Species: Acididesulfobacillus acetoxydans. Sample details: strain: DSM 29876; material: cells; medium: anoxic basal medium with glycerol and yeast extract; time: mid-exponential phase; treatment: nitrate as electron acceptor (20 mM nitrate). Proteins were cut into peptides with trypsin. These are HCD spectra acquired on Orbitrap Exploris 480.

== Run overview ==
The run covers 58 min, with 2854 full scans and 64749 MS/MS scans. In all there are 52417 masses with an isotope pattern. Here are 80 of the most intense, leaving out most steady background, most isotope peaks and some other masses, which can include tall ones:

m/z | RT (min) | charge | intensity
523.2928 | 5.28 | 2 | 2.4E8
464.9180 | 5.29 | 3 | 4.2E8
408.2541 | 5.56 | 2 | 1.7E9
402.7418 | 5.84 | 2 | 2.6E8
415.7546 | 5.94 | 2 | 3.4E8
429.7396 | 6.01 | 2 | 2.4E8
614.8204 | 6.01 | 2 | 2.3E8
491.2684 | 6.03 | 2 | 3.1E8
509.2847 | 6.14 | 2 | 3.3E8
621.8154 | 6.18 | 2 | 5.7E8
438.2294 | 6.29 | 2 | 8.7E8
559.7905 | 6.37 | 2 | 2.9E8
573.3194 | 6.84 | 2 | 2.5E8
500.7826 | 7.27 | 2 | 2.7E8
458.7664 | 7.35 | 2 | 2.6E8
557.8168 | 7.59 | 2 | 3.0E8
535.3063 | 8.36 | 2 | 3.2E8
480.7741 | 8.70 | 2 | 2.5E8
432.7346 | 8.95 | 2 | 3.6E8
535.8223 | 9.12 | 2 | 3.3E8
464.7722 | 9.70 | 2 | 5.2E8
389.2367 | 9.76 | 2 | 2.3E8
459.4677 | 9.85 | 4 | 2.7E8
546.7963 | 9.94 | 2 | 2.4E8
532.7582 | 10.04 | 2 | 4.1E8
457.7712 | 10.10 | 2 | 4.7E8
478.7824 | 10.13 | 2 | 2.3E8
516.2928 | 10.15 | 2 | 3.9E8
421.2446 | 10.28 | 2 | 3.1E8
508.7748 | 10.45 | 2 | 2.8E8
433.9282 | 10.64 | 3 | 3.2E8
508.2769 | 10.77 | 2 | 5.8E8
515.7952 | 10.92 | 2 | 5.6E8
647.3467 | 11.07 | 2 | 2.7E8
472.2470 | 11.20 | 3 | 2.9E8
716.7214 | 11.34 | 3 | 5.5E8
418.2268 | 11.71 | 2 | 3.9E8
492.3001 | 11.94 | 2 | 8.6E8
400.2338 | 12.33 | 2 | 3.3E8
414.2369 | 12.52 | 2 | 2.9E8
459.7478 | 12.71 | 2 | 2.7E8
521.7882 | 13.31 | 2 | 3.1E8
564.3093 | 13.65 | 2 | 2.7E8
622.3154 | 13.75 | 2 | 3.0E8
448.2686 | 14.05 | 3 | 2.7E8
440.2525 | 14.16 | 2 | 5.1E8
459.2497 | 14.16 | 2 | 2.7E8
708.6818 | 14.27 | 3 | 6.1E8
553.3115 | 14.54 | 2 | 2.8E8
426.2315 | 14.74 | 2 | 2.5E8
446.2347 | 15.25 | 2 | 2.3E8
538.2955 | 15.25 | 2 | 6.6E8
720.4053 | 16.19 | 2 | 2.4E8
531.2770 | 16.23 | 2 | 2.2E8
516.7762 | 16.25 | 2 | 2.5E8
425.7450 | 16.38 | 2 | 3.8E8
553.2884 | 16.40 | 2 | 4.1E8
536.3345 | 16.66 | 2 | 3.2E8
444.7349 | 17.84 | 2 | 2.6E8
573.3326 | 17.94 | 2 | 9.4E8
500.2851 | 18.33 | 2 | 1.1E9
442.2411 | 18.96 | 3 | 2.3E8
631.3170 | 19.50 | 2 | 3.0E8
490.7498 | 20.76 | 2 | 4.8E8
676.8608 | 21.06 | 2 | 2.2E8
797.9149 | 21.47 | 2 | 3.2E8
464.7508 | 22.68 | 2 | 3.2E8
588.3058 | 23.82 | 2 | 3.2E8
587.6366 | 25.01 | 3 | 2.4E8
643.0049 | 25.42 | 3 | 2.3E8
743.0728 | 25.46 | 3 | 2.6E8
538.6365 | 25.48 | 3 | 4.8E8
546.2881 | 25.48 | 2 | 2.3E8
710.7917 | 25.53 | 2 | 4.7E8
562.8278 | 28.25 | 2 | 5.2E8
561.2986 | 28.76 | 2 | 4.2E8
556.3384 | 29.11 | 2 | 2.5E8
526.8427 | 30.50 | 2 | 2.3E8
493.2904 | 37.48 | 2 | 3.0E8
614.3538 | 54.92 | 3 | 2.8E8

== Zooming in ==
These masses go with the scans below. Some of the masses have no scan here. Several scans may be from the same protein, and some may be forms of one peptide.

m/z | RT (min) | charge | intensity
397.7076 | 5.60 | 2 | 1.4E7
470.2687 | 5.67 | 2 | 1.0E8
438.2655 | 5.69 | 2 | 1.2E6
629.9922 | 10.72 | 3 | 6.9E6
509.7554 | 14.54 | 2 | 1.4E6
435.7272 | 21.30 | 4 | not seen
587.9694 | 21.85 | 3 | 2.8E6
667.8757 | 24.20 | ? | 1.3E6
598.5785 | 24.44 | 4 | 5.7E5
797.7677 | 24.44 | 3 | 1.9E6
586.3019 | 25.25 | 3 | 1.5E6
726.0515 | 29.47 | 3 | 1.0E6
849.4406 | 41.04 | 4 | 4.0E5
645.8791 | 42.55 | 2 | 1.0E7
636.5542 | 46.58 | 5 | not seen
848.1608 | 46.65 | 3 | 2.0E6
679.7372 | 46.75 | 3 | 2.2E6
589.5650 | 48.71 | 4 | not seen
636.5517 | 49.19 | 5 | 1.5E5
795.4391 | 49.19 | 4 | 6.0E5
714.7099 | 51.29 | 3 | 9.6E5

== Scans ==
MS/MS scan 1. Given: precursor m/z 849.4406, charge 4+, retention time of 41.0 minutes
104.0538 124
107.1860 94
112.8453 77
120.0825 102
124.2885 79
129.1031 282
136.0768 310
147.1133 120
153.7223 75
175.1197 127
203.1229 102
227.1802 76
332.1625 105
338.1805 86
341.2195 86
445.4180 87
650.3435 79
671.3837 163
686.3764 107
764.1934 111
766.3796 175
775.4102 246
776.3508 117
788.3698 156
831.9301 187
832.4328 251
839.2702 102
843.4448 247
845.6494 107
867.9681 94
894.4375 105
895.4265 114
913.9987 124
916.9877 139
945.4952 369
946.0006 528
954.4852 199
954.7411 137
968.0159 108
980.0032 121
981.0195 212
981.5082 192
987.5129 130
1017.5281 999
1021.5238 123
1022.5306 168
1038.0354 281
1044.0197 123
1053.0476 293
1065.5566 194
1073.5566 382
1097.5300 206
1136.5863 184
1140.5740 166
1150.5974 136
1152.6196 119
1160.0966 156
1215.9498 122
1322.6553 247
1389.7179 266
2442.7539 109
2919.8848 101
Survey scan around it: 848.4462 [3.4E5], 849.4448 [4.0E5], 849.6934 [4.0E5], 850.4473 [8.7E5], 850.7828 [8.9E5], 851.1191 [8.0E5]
Best hit: EKGILYAPDYVANAGGLIQVADELQGYNKER (prob. 0.90)
Peak identities: 136.08 -> imm(Y), 175.12 -> y1, 332.16 -> int YAP, 341.22 -> int IQV, 686.38 -> b6-H2O, 766.38 -> y6, 831.93 -> y14 2+, 832.43 -> y14 2+ isotope, 894.44 -> y7, 916.99 -> y16 2+, 945.50 -> y17 2+, 946.00 -> y17 2+ isotope, 981.02 -> y18 2+, 987.51 -> b9, 1038.04 -> y19 2+, 1073.56 -> y20 2+, 1136.59 -> y9, 1150.60 -> b10, 1322.66 -> y11

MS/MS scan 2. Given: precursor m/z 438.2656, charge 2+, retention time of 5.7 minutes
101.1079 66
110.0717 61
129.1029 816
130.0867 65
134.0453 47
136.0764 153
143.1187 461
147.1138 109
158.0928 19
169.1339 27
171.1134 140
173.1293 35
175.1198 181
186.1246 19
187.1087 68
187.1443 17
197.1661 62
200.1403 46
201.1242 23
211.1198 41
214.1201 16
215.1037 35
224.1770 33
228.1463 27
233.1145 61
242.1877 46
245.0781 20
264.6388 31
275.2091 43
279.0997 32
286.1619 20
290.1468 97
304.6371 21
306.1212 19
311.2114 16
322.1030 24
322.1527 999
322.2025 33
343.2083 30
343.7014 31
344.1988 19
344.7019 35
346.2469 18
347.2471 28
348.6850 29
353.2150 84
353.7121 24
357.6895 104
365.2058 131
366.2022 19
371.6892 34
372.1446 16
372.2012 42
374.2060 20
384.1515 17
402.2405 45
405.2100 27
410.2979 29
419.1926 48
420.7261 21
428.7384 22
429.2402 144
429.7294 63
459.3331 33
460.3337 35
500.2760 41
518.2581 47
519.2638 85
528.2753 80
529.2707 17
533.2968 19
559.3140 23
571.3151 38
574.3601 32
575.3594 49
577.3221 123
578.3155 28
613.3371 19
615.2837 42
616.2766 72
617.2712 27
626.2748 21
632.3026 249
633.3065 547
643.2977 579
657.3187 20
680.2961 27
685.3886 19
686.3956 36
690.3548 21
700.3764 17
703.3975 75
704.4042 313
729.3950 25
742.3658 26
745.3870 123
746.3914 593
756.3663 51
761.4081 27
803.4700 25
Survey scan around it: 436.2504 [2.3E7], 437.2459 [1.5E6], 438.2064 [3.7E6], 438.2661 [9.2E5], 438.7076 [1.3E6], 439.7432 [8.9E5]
Best hit: no confident match

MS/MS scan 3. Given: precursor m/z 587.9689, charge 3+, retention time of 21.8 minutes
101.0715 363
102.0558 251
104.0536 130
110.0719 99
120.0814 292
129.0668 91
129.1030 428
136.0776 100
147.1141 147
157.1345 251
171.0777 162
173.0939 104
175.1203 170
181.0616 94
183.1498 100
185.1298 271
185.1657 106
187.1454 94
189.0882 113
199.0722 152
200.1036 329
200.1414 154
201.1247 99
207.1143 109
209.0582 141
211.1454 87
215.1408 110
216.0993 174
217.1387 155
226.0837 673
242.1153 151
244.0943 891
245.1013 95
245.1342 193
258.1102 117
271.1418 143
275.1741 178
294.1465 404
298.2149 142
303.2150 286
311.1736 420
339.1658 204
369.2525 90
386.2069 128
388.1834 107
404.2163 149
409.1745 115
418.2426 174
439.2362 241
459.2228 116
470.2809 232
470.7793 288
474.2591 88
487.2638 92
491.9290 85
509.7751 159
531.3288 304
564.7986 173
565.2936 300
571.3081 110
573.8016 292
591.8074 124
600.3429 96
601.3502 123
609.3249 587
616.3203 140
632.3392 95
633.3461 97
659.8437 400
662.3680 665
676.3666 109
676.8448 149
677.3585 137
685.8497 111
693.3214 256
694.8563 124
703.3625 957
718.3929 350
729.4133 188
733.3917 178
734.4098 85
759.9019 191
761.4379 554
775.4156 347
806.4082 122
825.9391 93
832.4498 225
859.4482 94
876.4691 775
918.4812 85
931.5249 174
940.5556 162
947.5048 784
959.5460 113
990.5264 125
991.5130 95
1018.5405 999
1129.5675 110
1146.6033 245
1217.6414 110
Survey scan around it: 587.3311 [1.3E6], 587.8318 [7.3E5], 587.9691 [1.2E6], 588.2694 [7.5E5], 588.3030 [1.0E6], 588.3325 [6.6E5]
Best hit: ENISTAQAADVMLDRK (prob. 0.99)
Peak identities: 101.07 -> imm(Q), 102.06 -> a1, 104.05 -> imm(M), 129.10 -> y1-H2O, 147.11 -> y1, 171.08 -> int ST-H2O, 173.09 -> int TA, 189.09 -> int ST, 200.10 -> int AQ, 201.12 -> int IS, 216.10 -> a2, 217.14 -> int ML-CO, 226.08 -> b2-H2O, 244.09 -> b2, 245.13 -> int ML, 258.11 -> int AAD, 271.14 -> int AQA, 303.22 -> y2, 339.17 -> b3-H2O, 388.18 -> int STAQ, 418.24 -> y3, 474.26 -> y8 2+, 509.78 -> y9 2+, 531.33 -> y4, 564.80 -> y10-H2O 2+, 565.29 -> y10-NH3 2+, 573.80 -> y10 2+, 609.32 -> y11 2+, 659.84 -> y12 2+, 662.37 -> y5, 694.86 -> y13-NH3 2+, 703.36 -> y13 2+, 759.90 -> y14 2+, 761.44 -> y6, 859.45 -> y7-NH3, 876.47 -> y7, 947.50 -> y8, 1018.54 -> y9, 1129.57 -> y10-NH3, 1146.60 -> y10, 1217.64 -> y11

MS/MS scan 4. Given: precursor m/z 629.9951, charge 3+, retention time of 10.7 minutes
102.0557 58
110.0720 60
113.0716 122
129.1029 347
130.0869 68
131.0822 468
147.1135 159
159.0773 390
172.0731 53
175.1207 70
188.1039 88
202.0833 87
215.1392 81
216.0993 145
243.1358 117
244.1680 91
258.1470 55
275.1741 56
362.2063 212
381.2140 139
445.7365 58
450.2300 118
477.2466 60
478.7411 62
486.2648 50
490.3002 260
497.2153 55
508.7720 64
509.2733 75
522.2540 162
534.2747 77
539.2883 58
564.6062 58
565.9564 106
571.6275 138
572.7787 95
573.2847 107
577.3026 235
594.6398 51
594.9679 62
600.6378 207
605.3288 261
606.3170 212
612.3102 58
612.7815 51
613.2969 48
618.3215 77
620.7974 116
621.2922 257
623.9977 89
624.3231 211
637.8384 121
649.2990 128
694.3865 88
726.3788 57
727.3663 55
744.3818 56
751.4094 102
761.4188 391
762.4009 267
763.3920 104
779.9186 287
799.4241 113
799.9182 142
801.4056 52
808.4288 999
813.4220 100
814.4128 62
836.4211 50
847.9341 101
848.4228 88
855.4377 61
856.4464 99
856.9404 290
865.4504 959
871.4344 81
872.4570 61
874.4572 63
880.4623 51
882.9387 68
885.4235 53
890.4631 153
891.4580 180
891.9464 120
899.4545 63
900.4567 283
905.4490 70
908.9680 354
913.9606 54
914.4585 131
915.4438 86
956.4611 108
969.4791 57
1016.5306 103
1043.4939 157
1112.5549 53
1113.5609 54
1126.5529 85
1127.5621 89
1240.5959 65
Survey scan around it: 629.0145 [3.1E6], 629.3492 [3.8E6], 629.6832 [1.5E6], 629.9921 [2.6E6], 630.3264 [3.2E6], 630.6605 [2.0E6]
Best hit: KENISTAQAADVM[+15.9949]LD[-18.0106]RK (prob. 0.20); or KENISTAQAAD[-18.0106]VM[+15.9949]LDRK (prob. 0.15)
Peak identities for the leading candidate: 102.06 -> imm(E), 129.10 -> y1-H2O, 130.09 -> y1-NH3, 147.11 -> y1, 243.14 -> b4 2+, 258.15 -> b2, 508.77 -> y9 2+, 509.27 -> y9 2+ isotope, 624.00 -> parent-H2O 3+, 624.32 -> parent-NH3 3+, 726.38 -> b7-H2O, 727.37 -> b7-NH3, 744.38 -> b7, 855.44 -> b8-NH3, 856.45 -> y7-H2O, 871.43 -> b16 2+, 872.46 -> b8, 874.46 -> y7, 1016.53 -> y9, 1126.55 -> y10-H2O, 1127.56 -> y10-NH3

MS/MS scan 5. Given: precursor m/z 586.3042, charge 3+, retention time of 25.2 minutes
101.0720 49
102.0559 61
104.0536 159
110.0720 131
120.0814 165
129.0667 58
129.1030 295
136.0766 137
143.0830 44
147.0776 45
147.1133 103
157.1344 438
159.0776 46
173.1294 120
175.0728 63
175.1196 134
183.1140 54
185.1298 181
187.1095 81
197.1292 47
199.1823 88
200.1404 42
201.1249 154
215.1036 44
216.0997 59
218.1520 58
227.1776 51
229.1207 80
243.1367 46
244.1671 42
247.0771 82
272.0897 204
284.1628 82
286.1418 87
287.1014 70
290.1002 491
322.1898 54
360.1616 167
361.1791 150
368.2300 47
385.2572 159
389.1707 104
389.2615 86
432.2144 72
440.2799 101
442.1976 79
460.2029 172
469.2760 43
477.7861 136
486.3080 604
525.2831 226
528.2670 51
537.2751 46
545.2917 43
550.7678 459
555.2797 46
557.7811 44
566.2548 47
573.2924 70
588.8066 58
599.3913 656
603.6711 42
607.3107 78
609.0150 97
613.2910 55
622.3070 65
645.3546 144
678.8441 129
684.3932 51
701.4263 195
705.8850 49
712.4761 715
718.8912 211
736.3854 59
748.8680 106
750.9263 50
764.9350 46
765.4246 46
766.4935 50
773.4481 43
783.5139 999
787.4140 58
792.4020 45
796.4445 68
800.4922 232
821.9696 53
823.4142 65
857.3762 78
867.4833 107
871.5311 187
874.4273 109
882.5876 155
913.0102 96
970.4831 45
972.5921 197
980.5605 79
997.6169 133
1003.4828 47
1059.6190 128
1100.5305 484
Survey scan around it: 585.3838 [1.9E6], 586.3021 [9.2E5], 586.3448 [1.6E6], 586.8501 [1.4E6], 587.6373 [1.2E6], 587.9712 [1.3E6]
Best hit: ALLDMIPEGSEDNKPK (prob. 0.99)
Peak identities: 102.06 -> imm(E), 104.05 -> imm(M), 129.10 -> y1-H2O, 147.11 -> y1, 157.13 -> a2, 185.13 -> b2, 244.17 -> y2, 360.16 -> int LDM, 469.28 -> y4-NH3, 486.31 -> y4, 550.77 -> y10 2+, 607.31 -> y11 2+, 874.43 -> y8, 1003.48 -> y9, 1100.53 -> y10
Probable second peptide in the scan: SSDVALITPLR [z=2] - 175.07 -> b2, 175.12 -> y1, 290.10 -> b3, 385.26 -> y3, 389.17 -> b4, 573.29 -> b6, 599.39 -> y5, 712.48 -> y6, 783.51 -> y7, 882.59 -> y8, 997.62 -> y9

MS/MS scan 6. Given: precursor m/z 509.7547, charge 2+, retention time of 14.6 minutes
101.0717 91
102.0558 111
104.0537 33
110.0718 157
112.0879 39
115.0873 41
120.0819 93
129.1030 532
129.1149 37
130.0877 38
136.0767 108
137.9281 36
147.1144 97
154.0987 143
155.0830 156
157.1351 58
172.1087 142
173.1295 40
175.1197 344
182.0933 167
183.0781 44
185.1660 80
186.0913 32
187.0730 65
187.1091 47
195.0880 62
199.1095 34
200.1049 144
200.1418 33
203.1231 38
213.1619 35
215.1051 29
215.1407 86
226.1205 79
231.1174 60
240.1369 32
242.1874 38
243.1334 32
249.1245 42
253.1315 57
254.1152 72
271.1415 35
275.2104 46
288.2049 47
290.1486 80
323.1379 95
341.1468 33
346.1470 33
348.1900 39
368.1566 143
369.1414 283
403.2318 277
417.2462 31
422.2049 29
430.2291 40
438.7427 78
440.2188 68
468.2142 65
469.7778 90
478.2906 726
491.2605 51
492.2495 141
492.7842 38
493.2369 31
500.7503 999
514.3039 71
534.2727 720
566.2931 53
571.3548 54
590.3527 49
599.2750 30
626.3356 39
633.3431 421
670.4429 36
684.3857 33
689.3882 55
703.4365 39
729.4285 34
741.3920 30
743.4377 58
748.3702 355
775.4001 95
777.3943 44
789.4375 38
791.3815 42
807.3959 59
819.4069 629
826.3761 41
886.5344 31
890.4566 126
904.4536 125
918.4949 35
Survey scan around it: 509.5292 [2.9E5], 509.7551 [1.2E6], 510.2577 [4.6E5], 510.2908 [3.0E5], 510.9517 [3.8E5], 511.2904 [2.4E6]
Best hit: QAADVMLDR (prob. 0.99)
Peak identities: 101.07 -> a1, 104.05 -> imm(M), 112.09 -> imm(R-NH3), 129.11 -> imm(R), 172.11 -> a2, 175.12 -> y1, 182.09 -> b2-H2O, 183.08 -> b2-NH3, 187.07 -> int AD, 187.11 -> int DV-CO, 200.10 -> b2, 203.12 -> int VM-CO, 215.11 -> int DV, 231.12 -> int VM, 253.13 -> b3-H2O, 254.12 -> b3-NH3, 271.14 -> b3, 290.15 -> y2, 346.15 -> int DVM, 368.16 -> b4-H2O, 369.14 -> b4-NH3, 403.23 -> y3, 468.21 -> b5-NH3, 500.75 -> parent-H2O 2+, 534.27 -> y4, 633.34 -> y5, 748.37 -> y6, 819.41 -> y7, 826.38 -> b8-H2O

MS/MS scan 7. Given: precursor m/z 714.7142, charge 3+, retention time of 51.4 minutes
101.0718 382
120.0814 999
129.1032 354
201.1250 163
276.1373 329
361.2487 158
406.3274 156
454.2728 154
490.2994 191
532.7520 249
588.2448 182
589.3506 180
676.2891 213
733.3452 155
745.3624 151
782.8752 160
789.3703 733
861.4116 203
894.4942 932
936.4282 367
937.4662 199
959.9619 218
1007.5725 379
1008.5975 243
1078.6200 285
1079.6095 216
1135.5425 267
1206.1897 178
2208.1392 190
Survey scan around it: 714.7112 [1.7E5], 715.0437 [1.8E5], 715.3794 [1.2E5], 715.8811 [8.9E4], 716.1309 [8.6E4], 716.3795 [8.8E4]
Best hit: SEKSDELFQALGTFVETLK (prob. 0.90)
Peak identities: 101.07 -> imm(Q), 120.08 -> imm(F), 129.10 -> y1-H2O, 276.14 -> int FQ, 361.25 -> y3, 490.30 -> y4, 532.75 -> b9 2+, 589.35 -> y5, 676.29 -> b6, 789.37 -> b7, 894.49 -> y8, 936.43 -> b8, 1007.57 -> y9, 1078.62 -> y10, 1135.54 -> b10

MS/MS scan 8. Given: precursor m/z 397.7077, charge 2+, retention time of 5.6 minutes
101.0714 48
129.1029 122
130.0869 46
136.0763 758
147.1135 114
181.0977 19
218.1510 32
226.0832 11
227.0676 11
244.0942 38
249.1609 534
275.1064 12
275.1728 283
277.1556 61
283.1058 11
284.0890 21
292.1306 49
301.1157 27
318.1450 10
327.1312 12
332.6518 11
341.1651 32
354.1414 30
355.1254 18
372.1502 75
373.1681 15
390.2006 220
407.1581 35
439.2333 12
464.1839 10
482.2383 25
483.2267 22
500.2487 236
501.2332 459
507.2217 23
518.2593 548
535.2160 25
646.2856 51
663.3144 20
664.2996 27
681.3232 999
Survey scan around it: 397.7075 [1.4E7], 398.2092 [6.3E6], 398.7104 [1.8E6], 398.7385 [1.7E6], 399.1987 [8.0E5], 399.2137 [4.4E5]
Best hit: LYQDGAK (prob. 0.99)
Peak identities: 101.07 -> imm(Q), 129.10 -> y1-H2O, 130.09 -> y1-NH3, 136.08 -> imm(Y), 147.11 -> y1, 218.15 -> y2, 244.09 -> int QD, 249.16 -> a2, 275.17 -> y3, 277.16 -> b2, 292.13 -> int YQ, 301.12 -> int QDG, 332.65 -> y6-NH3 2+, 341.17 -> y6 2+, 372.15 -> int QDGA, 390.20 -> y4, 407.16 -> int YQD, 500.25 -> y5-H2O, 501.23 -> y5-NH3, 518.26 -> y5, 663.31 -> y6-H2O, 664.30 -> y6-NH3, 681.32 -> y6

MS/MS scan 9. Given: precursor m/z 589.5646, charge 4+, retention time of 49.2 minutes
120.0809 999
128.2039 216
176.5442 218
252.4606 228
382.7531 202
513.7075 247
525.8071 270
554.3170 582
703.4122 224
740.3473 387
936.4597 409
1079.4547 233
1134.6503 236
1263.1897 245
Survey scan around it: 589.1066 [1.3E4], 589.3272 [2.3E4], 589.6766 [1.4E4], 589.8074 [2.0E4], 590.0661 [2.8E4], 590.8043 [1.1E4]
Best hit: SEKSDELFQALGTFVETLKGR (prob. 0.60)
Peak identities: 120.08 -> imm(F), 525.81 -> y9 2+, 554.32 -> y10 2+, 703.41 -> y6

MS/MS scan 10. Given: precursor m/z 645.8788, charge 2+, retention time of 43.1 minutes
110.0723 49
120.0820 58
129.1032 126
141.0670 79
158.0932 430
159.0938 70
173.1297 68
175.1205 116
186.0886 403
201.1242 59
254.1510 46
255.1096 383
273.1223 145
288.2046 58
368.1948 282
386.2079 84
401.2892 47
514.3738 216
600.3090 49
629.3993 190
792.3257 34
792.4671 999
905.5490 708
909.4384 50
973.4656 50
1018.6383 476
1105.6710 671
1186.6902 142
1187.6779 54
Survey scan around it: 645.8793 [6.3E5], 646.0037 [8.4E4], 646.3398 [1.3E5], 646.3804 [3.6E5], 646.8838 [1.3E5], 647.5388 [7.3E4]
Best hit: NASLIYDILLR (prob. 0.99)
Peak identities: 158.09 -> a2, 173.13 -> int SL-CO, 175.12 -> y1, 186.09 -> b2, 201.12 -> int SL, 255.11 -> b3-H2O, 273.12 -> b3, 288.20 -> y2, 368.19 -> b4-H2O, 386.21 -> b4, 401.29 -> y3, 514.37 -> y4, 629.40 -> y5, 792.47 -> y6, 905.55 -> y7, 1018.64 -> y8, 1105.67 -> y9

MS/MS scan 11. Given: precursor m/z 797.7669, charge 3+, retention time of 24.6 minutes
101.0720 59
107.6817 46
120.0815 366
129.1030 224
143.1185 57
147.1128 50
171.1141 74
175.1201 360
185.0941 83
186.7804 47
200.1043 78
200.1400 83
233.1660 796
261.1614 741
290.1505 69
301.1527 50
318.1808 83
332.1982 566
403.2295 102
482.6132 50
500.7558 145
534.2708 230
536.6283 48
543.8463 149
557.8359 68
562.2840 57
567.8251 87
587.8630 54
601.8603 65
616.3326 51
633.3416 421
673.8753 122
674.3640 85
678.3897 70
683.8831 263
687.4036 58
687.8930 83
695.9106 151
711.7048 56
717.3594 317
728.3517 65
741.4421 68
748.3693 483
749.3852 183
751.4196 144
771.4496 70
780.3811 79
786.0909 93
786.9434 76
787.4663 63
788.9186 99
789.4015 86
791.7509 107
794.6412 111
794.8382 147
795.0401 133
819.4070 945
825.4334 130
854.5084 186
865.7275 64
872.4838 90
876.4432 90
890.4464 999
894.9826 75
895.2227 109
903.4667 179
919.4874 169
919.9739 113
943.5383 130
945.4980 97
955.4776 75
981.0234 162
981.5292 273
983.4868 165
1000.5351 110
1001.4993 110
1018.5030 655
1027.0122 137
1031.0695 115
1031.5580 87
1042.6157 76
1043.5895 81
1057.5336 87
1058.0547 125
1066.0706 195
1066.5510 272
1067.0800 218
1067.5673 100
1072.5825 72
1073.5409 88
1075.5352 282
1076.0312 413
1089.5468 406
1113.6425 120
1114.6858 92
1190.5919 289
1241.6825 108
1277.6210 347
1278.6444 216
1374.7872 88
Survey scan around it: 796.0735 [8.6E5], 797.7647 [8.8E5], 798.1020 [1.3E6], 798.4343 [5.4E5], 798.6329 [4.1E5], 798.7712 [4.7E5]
Compared with scan 6, the neutral mass is about 1372.78 Da heavier. Recurring here: that scan's y1, y2, y3, y4, y5, y6 and y7.
Best hit: IFAVAKKENISTAQAADVMLDR (prob. 0.99)
Peak identities: 101.07 -> imm(Q), 120.08 -> imm(F), 143.12 -> int AV-CO, 171.11 -> int AV, 175.12 -> y1, 200.10 -> int AQ, 200.14 -> int AK, 233.17 -> a2, 261.16 -> b2, 290.15 -> y2, 301.15 -> int TAQ, 318.18 -> int FAV, 332.20 -> b3, 403.23 -> y3, 500.76 -> y9-H2O 2+, 534.27 -> y4, 557.84 -> b10 2+, 633.34 -> y5, 678.39 -> b13-H2O 2+, 687.40 -> b13 2+, 748.37 -> y6, 751.42 -> b14 2+, 786.94 -> b15 2+, 791.75 -> parent-H2O 3+, 819.41 -> y7, 890.45 -> y8, 945.50 -> y17 2+, 981.02 -> y18 2+, 981.53 -> y18 2+ isotope, 1018.50 -> y9, 1066.07 -> y20 2+, 1089.55 -> y10, 1190.59 -> y11, 1277.62 -> y12

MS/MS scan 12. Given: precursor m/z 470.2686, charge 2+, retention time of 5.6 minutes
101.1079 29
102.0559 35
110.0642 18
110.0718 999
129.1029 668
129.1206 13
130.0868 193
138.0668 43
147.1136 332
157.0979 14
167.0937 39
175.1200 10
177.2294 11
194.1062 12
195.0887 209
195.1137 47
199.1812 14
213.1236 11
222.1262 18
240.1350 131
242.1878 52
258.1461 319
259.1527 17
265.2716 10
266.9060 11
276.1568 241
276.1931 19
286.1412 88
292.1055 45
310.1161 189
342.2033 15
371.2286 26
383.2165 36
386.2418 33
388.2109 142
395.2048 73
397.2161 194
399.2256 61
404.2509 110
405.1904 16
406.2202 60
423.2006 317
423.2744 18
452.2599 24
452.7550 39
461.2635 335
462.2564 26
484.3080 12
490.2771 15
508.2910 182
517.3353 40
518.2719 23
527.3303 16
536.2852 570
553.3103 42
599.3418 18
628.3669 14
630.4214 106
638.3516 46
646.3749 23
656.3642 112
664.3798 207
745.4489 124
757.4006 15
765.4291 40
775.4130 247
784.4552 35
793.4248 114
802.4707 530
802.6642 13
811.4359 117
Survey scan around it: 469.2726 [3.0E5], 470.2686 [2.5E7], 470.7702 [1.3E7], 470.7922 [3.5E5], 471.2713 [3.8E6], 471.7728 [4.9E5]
Best hit: HGDLLKEK (prob. 0.99)
Peak identities: 101.11 -> imm(K), 102.06 -> imm(E), 110.07 -> imm(H), 129.10 -> y1-H2O, 130.09 -> y1-NH3, 147.11 -> y1, 167.09 -> a2, 195.09 -> b2, 242.19 -> int LK, 258.15 -> y2-H2O, 276.16 -> y2, 286.14 -> int GDL, 292.11 -> b3-H2O, 310.12 -> b3, 342.20 -> int DLL, 371.23 -> int LKE, 386.24 -> y3-H2O, 388.21 -> b7-H2O 2+, 395.20 -> a4, 397.22 -> b7 2+, 399.23 -> int GDLL, 404.25 -> y3, 405.19 -> b4-H2O, 423.20 -> b4, 461.26 -> parent-H2O 2+, 508.29 -> a5, 517.34 -> y4, 518.27 -> b5-H2O, 536.29 -> b5, 630.42 -> y5, 646.37 -> b6-H2O, 664.38 -> b6, 745.45 -> y6, 765.43 -> a7, 775.41 -> b7-H2O, 784.46 -> y7-H2O, 793.42 -> b7, 802.47 -> y7

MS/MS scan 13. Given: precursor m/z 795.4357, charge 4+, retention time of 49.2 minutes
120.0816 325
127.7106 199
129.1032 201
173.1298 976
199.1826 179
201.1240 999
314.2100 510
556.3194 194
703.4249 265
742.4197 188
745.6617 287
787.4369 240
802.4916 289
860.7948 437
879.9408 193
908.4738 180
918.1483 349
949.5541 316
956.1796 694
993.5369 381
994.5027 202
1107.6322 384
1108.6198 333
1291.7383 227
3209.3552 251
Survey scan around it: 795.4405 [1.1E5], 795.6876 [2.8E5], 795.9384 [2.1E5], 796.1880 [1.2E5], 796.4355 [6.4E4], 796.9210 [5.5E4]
Best hit: TVIIGDPKSEKSDELFQALGTFVETLKGR (prob. 0.90)
Peak identities: 120.08 -> imm(F), 173.13 -> a2, 201.12 -> b2, 314.21 -> b3, 703.42 -> y6, 802.49 -> y7, 860.79 -> y23 3+, 918.15 -> y25 3+, 949.55 -> y8, 993.54 -> y27 3+, 1107.63 -> y10, 1291.74 -> y12

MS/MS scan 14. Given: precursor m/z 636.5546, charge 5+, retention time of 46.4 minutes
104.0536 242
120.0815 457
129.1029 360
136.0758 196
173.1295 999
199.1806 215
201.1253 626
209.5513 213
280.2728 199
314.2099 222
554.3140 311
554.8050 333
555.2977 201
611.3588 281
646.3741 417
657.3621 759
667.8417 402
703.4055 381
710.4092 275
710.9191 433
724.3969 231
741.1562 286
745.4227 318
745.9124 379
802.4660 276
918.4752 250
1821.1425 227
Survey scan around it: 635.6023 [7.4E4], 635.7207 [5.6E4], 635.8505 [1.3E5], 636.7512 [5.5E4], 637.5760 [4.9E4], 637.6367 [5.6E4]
Best hit: TVIIGDPKSEKSDELFQALGTFVETLKGR (prob. 0.90)
Peak identities: 120.08 -> imm(F), 173.13 -> a2, 201.13 -> b2, 314.21 -> b3, 554.31 -> y10 2+, 646.37 -> y12 2+, 657.36 -> int PKSEKS, 703.41 -> y6, 710.41 -> y13 2+, 802.47 -> y7

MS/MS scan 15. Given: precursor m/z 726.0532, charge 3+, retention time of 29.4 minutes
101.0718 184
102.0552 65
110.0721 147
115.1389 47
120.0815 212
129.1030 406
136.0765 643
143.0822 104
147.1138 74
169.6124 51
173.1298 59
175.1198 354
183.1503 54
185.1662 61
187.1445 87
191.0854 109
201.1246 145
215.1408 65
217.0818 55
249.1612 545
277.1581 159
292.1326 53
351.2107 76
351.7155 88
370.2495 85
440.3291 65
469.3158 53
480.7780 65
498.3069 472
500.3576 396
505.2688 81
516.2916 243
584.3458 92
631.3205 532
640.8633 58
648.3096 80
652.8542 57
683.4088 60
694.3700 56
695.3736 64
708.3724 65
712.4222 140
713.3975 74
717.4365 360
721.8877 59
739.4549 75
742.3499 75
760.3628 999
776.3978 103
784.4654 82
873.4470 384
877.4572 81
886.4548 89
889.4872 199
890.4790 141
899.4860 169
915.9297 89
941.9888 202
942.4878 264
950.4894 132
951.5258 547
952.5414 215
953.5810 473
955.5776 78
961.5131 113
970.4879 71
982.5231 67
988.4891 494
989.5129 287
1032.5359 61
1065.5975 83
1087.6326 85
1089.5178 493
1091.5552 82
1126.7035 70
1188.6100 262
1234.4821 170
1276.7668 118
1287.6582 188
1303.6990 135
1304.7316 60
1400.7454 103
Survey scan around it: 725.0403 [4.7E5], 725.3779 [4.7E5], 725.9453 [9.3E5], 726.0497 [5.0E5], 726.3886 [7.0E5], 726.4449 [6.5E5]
Best hit: LYQDGAKLVVTDIEDNNLR (prob. 0.99)
Peak identities: 101.07 -> imm(Q), 102.06 -> imm(E), 136.08 -> imm(Y), 173.13 -> int VT-CO, 175.12 -> y1, 201.12 -> int VT, 217.08 -> int TD, 249.16 -> a2, 277.16 -> b2, 292.13 -> int YQ, 370.25 -> int GAKL, 516.29 -> y4, 631.32 -> y5, 648.31 -> b6, 742.35 -> y6-H2O, 760.36 -> y6, 776.40 -> b7, 873.45 -> y7, 877.46 -> y16-H2O 2+, 886.45 -> y16 2+, 889.49 -> b8, 941.99 -> y17-NH3 2+, 942.49 -> y17-NH3 2+ isotope, 950.49 -> y17 2+, 988.49 -> y8, 1087.63 -> b10, 1089.52 -> y9, 1287.66 -> y11, 1303.70 -> b12, 1400.75 -> y12
Probable second peptide in the scan: RLLDLGAPDIIVR [z=2] - 498.31 -> b4, 500.36 -> y4, 739.45 -> b7, 951.53 -> b9, 953.58 -> y9, 1276.77 -> b12

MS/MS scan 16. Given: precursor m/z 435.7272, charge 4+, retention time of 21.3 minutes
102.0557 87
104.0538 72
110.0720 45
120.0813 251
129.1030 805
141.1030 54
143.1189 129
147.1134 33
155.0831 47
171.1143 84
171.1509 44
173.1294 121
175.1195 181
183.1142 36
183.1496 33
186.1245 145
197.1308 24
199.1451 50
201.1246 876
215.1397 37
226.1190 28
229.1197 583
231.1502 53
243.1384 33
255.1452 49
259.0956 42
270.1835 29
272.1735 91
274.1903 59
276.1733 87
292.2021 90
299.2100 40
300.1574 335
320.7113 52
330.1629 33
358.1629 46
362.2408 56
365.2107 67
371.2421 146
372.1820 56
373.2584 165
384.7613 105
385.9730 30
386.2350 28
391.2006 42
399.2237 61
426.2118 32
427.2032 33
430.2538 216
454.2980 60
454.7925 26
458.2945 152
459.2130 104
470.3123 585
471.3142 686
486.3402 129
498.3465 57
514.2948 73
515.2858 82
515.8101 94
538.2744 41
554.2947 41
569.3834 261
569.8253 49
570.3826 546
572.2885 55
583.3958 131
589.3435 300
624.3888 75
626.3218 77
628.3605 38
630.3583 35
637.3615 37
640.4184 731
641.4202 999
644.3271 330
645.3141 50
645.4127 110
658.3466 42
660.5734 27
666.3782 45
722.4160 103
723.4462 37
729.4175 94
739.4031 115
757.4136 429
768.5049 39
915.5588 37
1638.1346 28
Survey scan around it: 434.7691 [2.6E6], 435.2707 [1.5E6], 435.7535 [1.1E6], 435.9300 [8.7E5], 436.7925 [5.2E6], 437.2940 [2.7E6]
Best hit: none found
A peptide near this m/z would explain some peaks: DLAVVVPR [z=2] - 175.12 -> y1, 229.12 -> b2, 272.17 -> y2, 300.16 -> b3, 371.24 -> y3, 399.22 -> b4, 470.31 -> y4, 640.42 -> y6

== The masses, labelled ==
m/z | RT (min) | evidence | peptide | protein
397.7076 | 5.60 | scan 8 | LYQDGAK | Glutamate/leucine/phenylalanine/valine dehydrogenase signature (A0A8S0X3C6)
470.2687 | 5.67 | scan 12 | HGDLLKEK | Glutamate/leucine/phenylalanine/valine dehydrogenase signature (A0A8S0X3C6)
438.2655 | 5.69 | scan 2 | unlabelled | -
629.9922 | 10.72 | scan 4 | KENISTAQAADVM[+15.9949]LD[-18.0106]RK (only a guess) | Glutamate/leucine/phenylalanine/valine dehydrogenase signature (A0A8S0X3C6), if the peptide is right
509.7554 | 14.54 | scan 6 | QAADVMLDR | Glutamate/leucine/phenylalanine/valine dehydrogenase signature (A0A8S0X3C6)
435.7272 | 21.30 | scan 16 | unlabelled | -
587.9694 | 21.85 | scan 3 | ENISTAQAADVMLDRK | Glutamate/leucine/phenylalanine/valine dehydrogenase signature (A0A8S0X3C6)
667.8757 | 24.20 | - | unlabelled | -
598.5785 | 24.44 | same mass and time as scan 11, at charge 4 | IFAVAKKENISTAQAADVMLDR | Glutamate/leucine/phenylalanine/valine dehydrogenase signature (A0A8S0X3C6)
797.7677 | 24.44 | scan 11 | IFAVAKKENISTAQAADVMLDR | Glutamate/leucine/phenylalanine/valine dehydrogenase signature (A0A8S0X3C6)
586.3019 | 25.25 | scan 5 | ALLDMIPEGSEDNKPK | Translocation-enhancing protein TepA (A0A8S0W9D6)
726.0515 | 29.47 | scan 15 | LYQDGAKLVVTDIEDNNLR | Glutamate/leucine/phenylalanine/valine dehydrogenase signature (A0A8S0X3C6)
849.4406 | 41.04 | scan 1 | EKGILYAPDYVANAGGLIQVADELQGYNKER | Glutamate/leucine/phenylalanine/valine dehydrogenase signature (A0A8S0X3C6)
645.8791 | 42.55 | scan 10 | NASLIYDILLR | Glutamate/leucine/phenylalanine/valine dehydrogenase signature (A0A8S0X3C6)
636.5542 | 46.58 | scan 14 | TVIIGDPKSEKSDELFQALGTFVETLKGR | Glutamate/leucine/phenylalanine/valine dehydrogenase signature (A0A8S0X3C6)
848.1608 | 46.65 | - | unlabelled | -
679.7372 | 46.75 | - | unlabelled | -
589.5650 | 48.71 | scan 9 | SEKSDELFQALGTFVETLKGR (uncertain) | Glutamate/leucine/phenylalanine/valine dehydrogenase signature (A0A8S0X3C6), if the peptide is right
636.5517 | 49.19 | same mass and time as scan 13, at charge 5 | TVIIGDPKSEKSDELFQALGTFVETLKGR | Glutamate/leucine/phenylalanine/valine dehydrogenase signature (A0A8S0X3C6)
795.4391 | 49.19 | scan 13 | TVIIGDPKSEKSDELFQALGTFVETLKGR | Glutamate/leucine/phenylalanine/valine dehydrogenase signature (A0A8S0X3C6)
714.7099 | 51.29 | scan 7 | SEKSDELFQALGTFVETLK | Glutamate/leucine/phenylalanine/valine dehydrogenase signature (A0A8S0X3C6)

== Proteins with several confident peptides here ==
- Scans 1, 3, 6, 7, 8, 10, 11, 12, 13, 14 and 15: 10 peptides of Glutamate/leucine/phenylalanine/valine dehydrogenase signature (DEACI_0616, A0A8S0X3C6). These scans cover residues 89-117, 200-218, 278-314 and 318-351 of its 364 residues. Scans 4 and 9 may belong here too.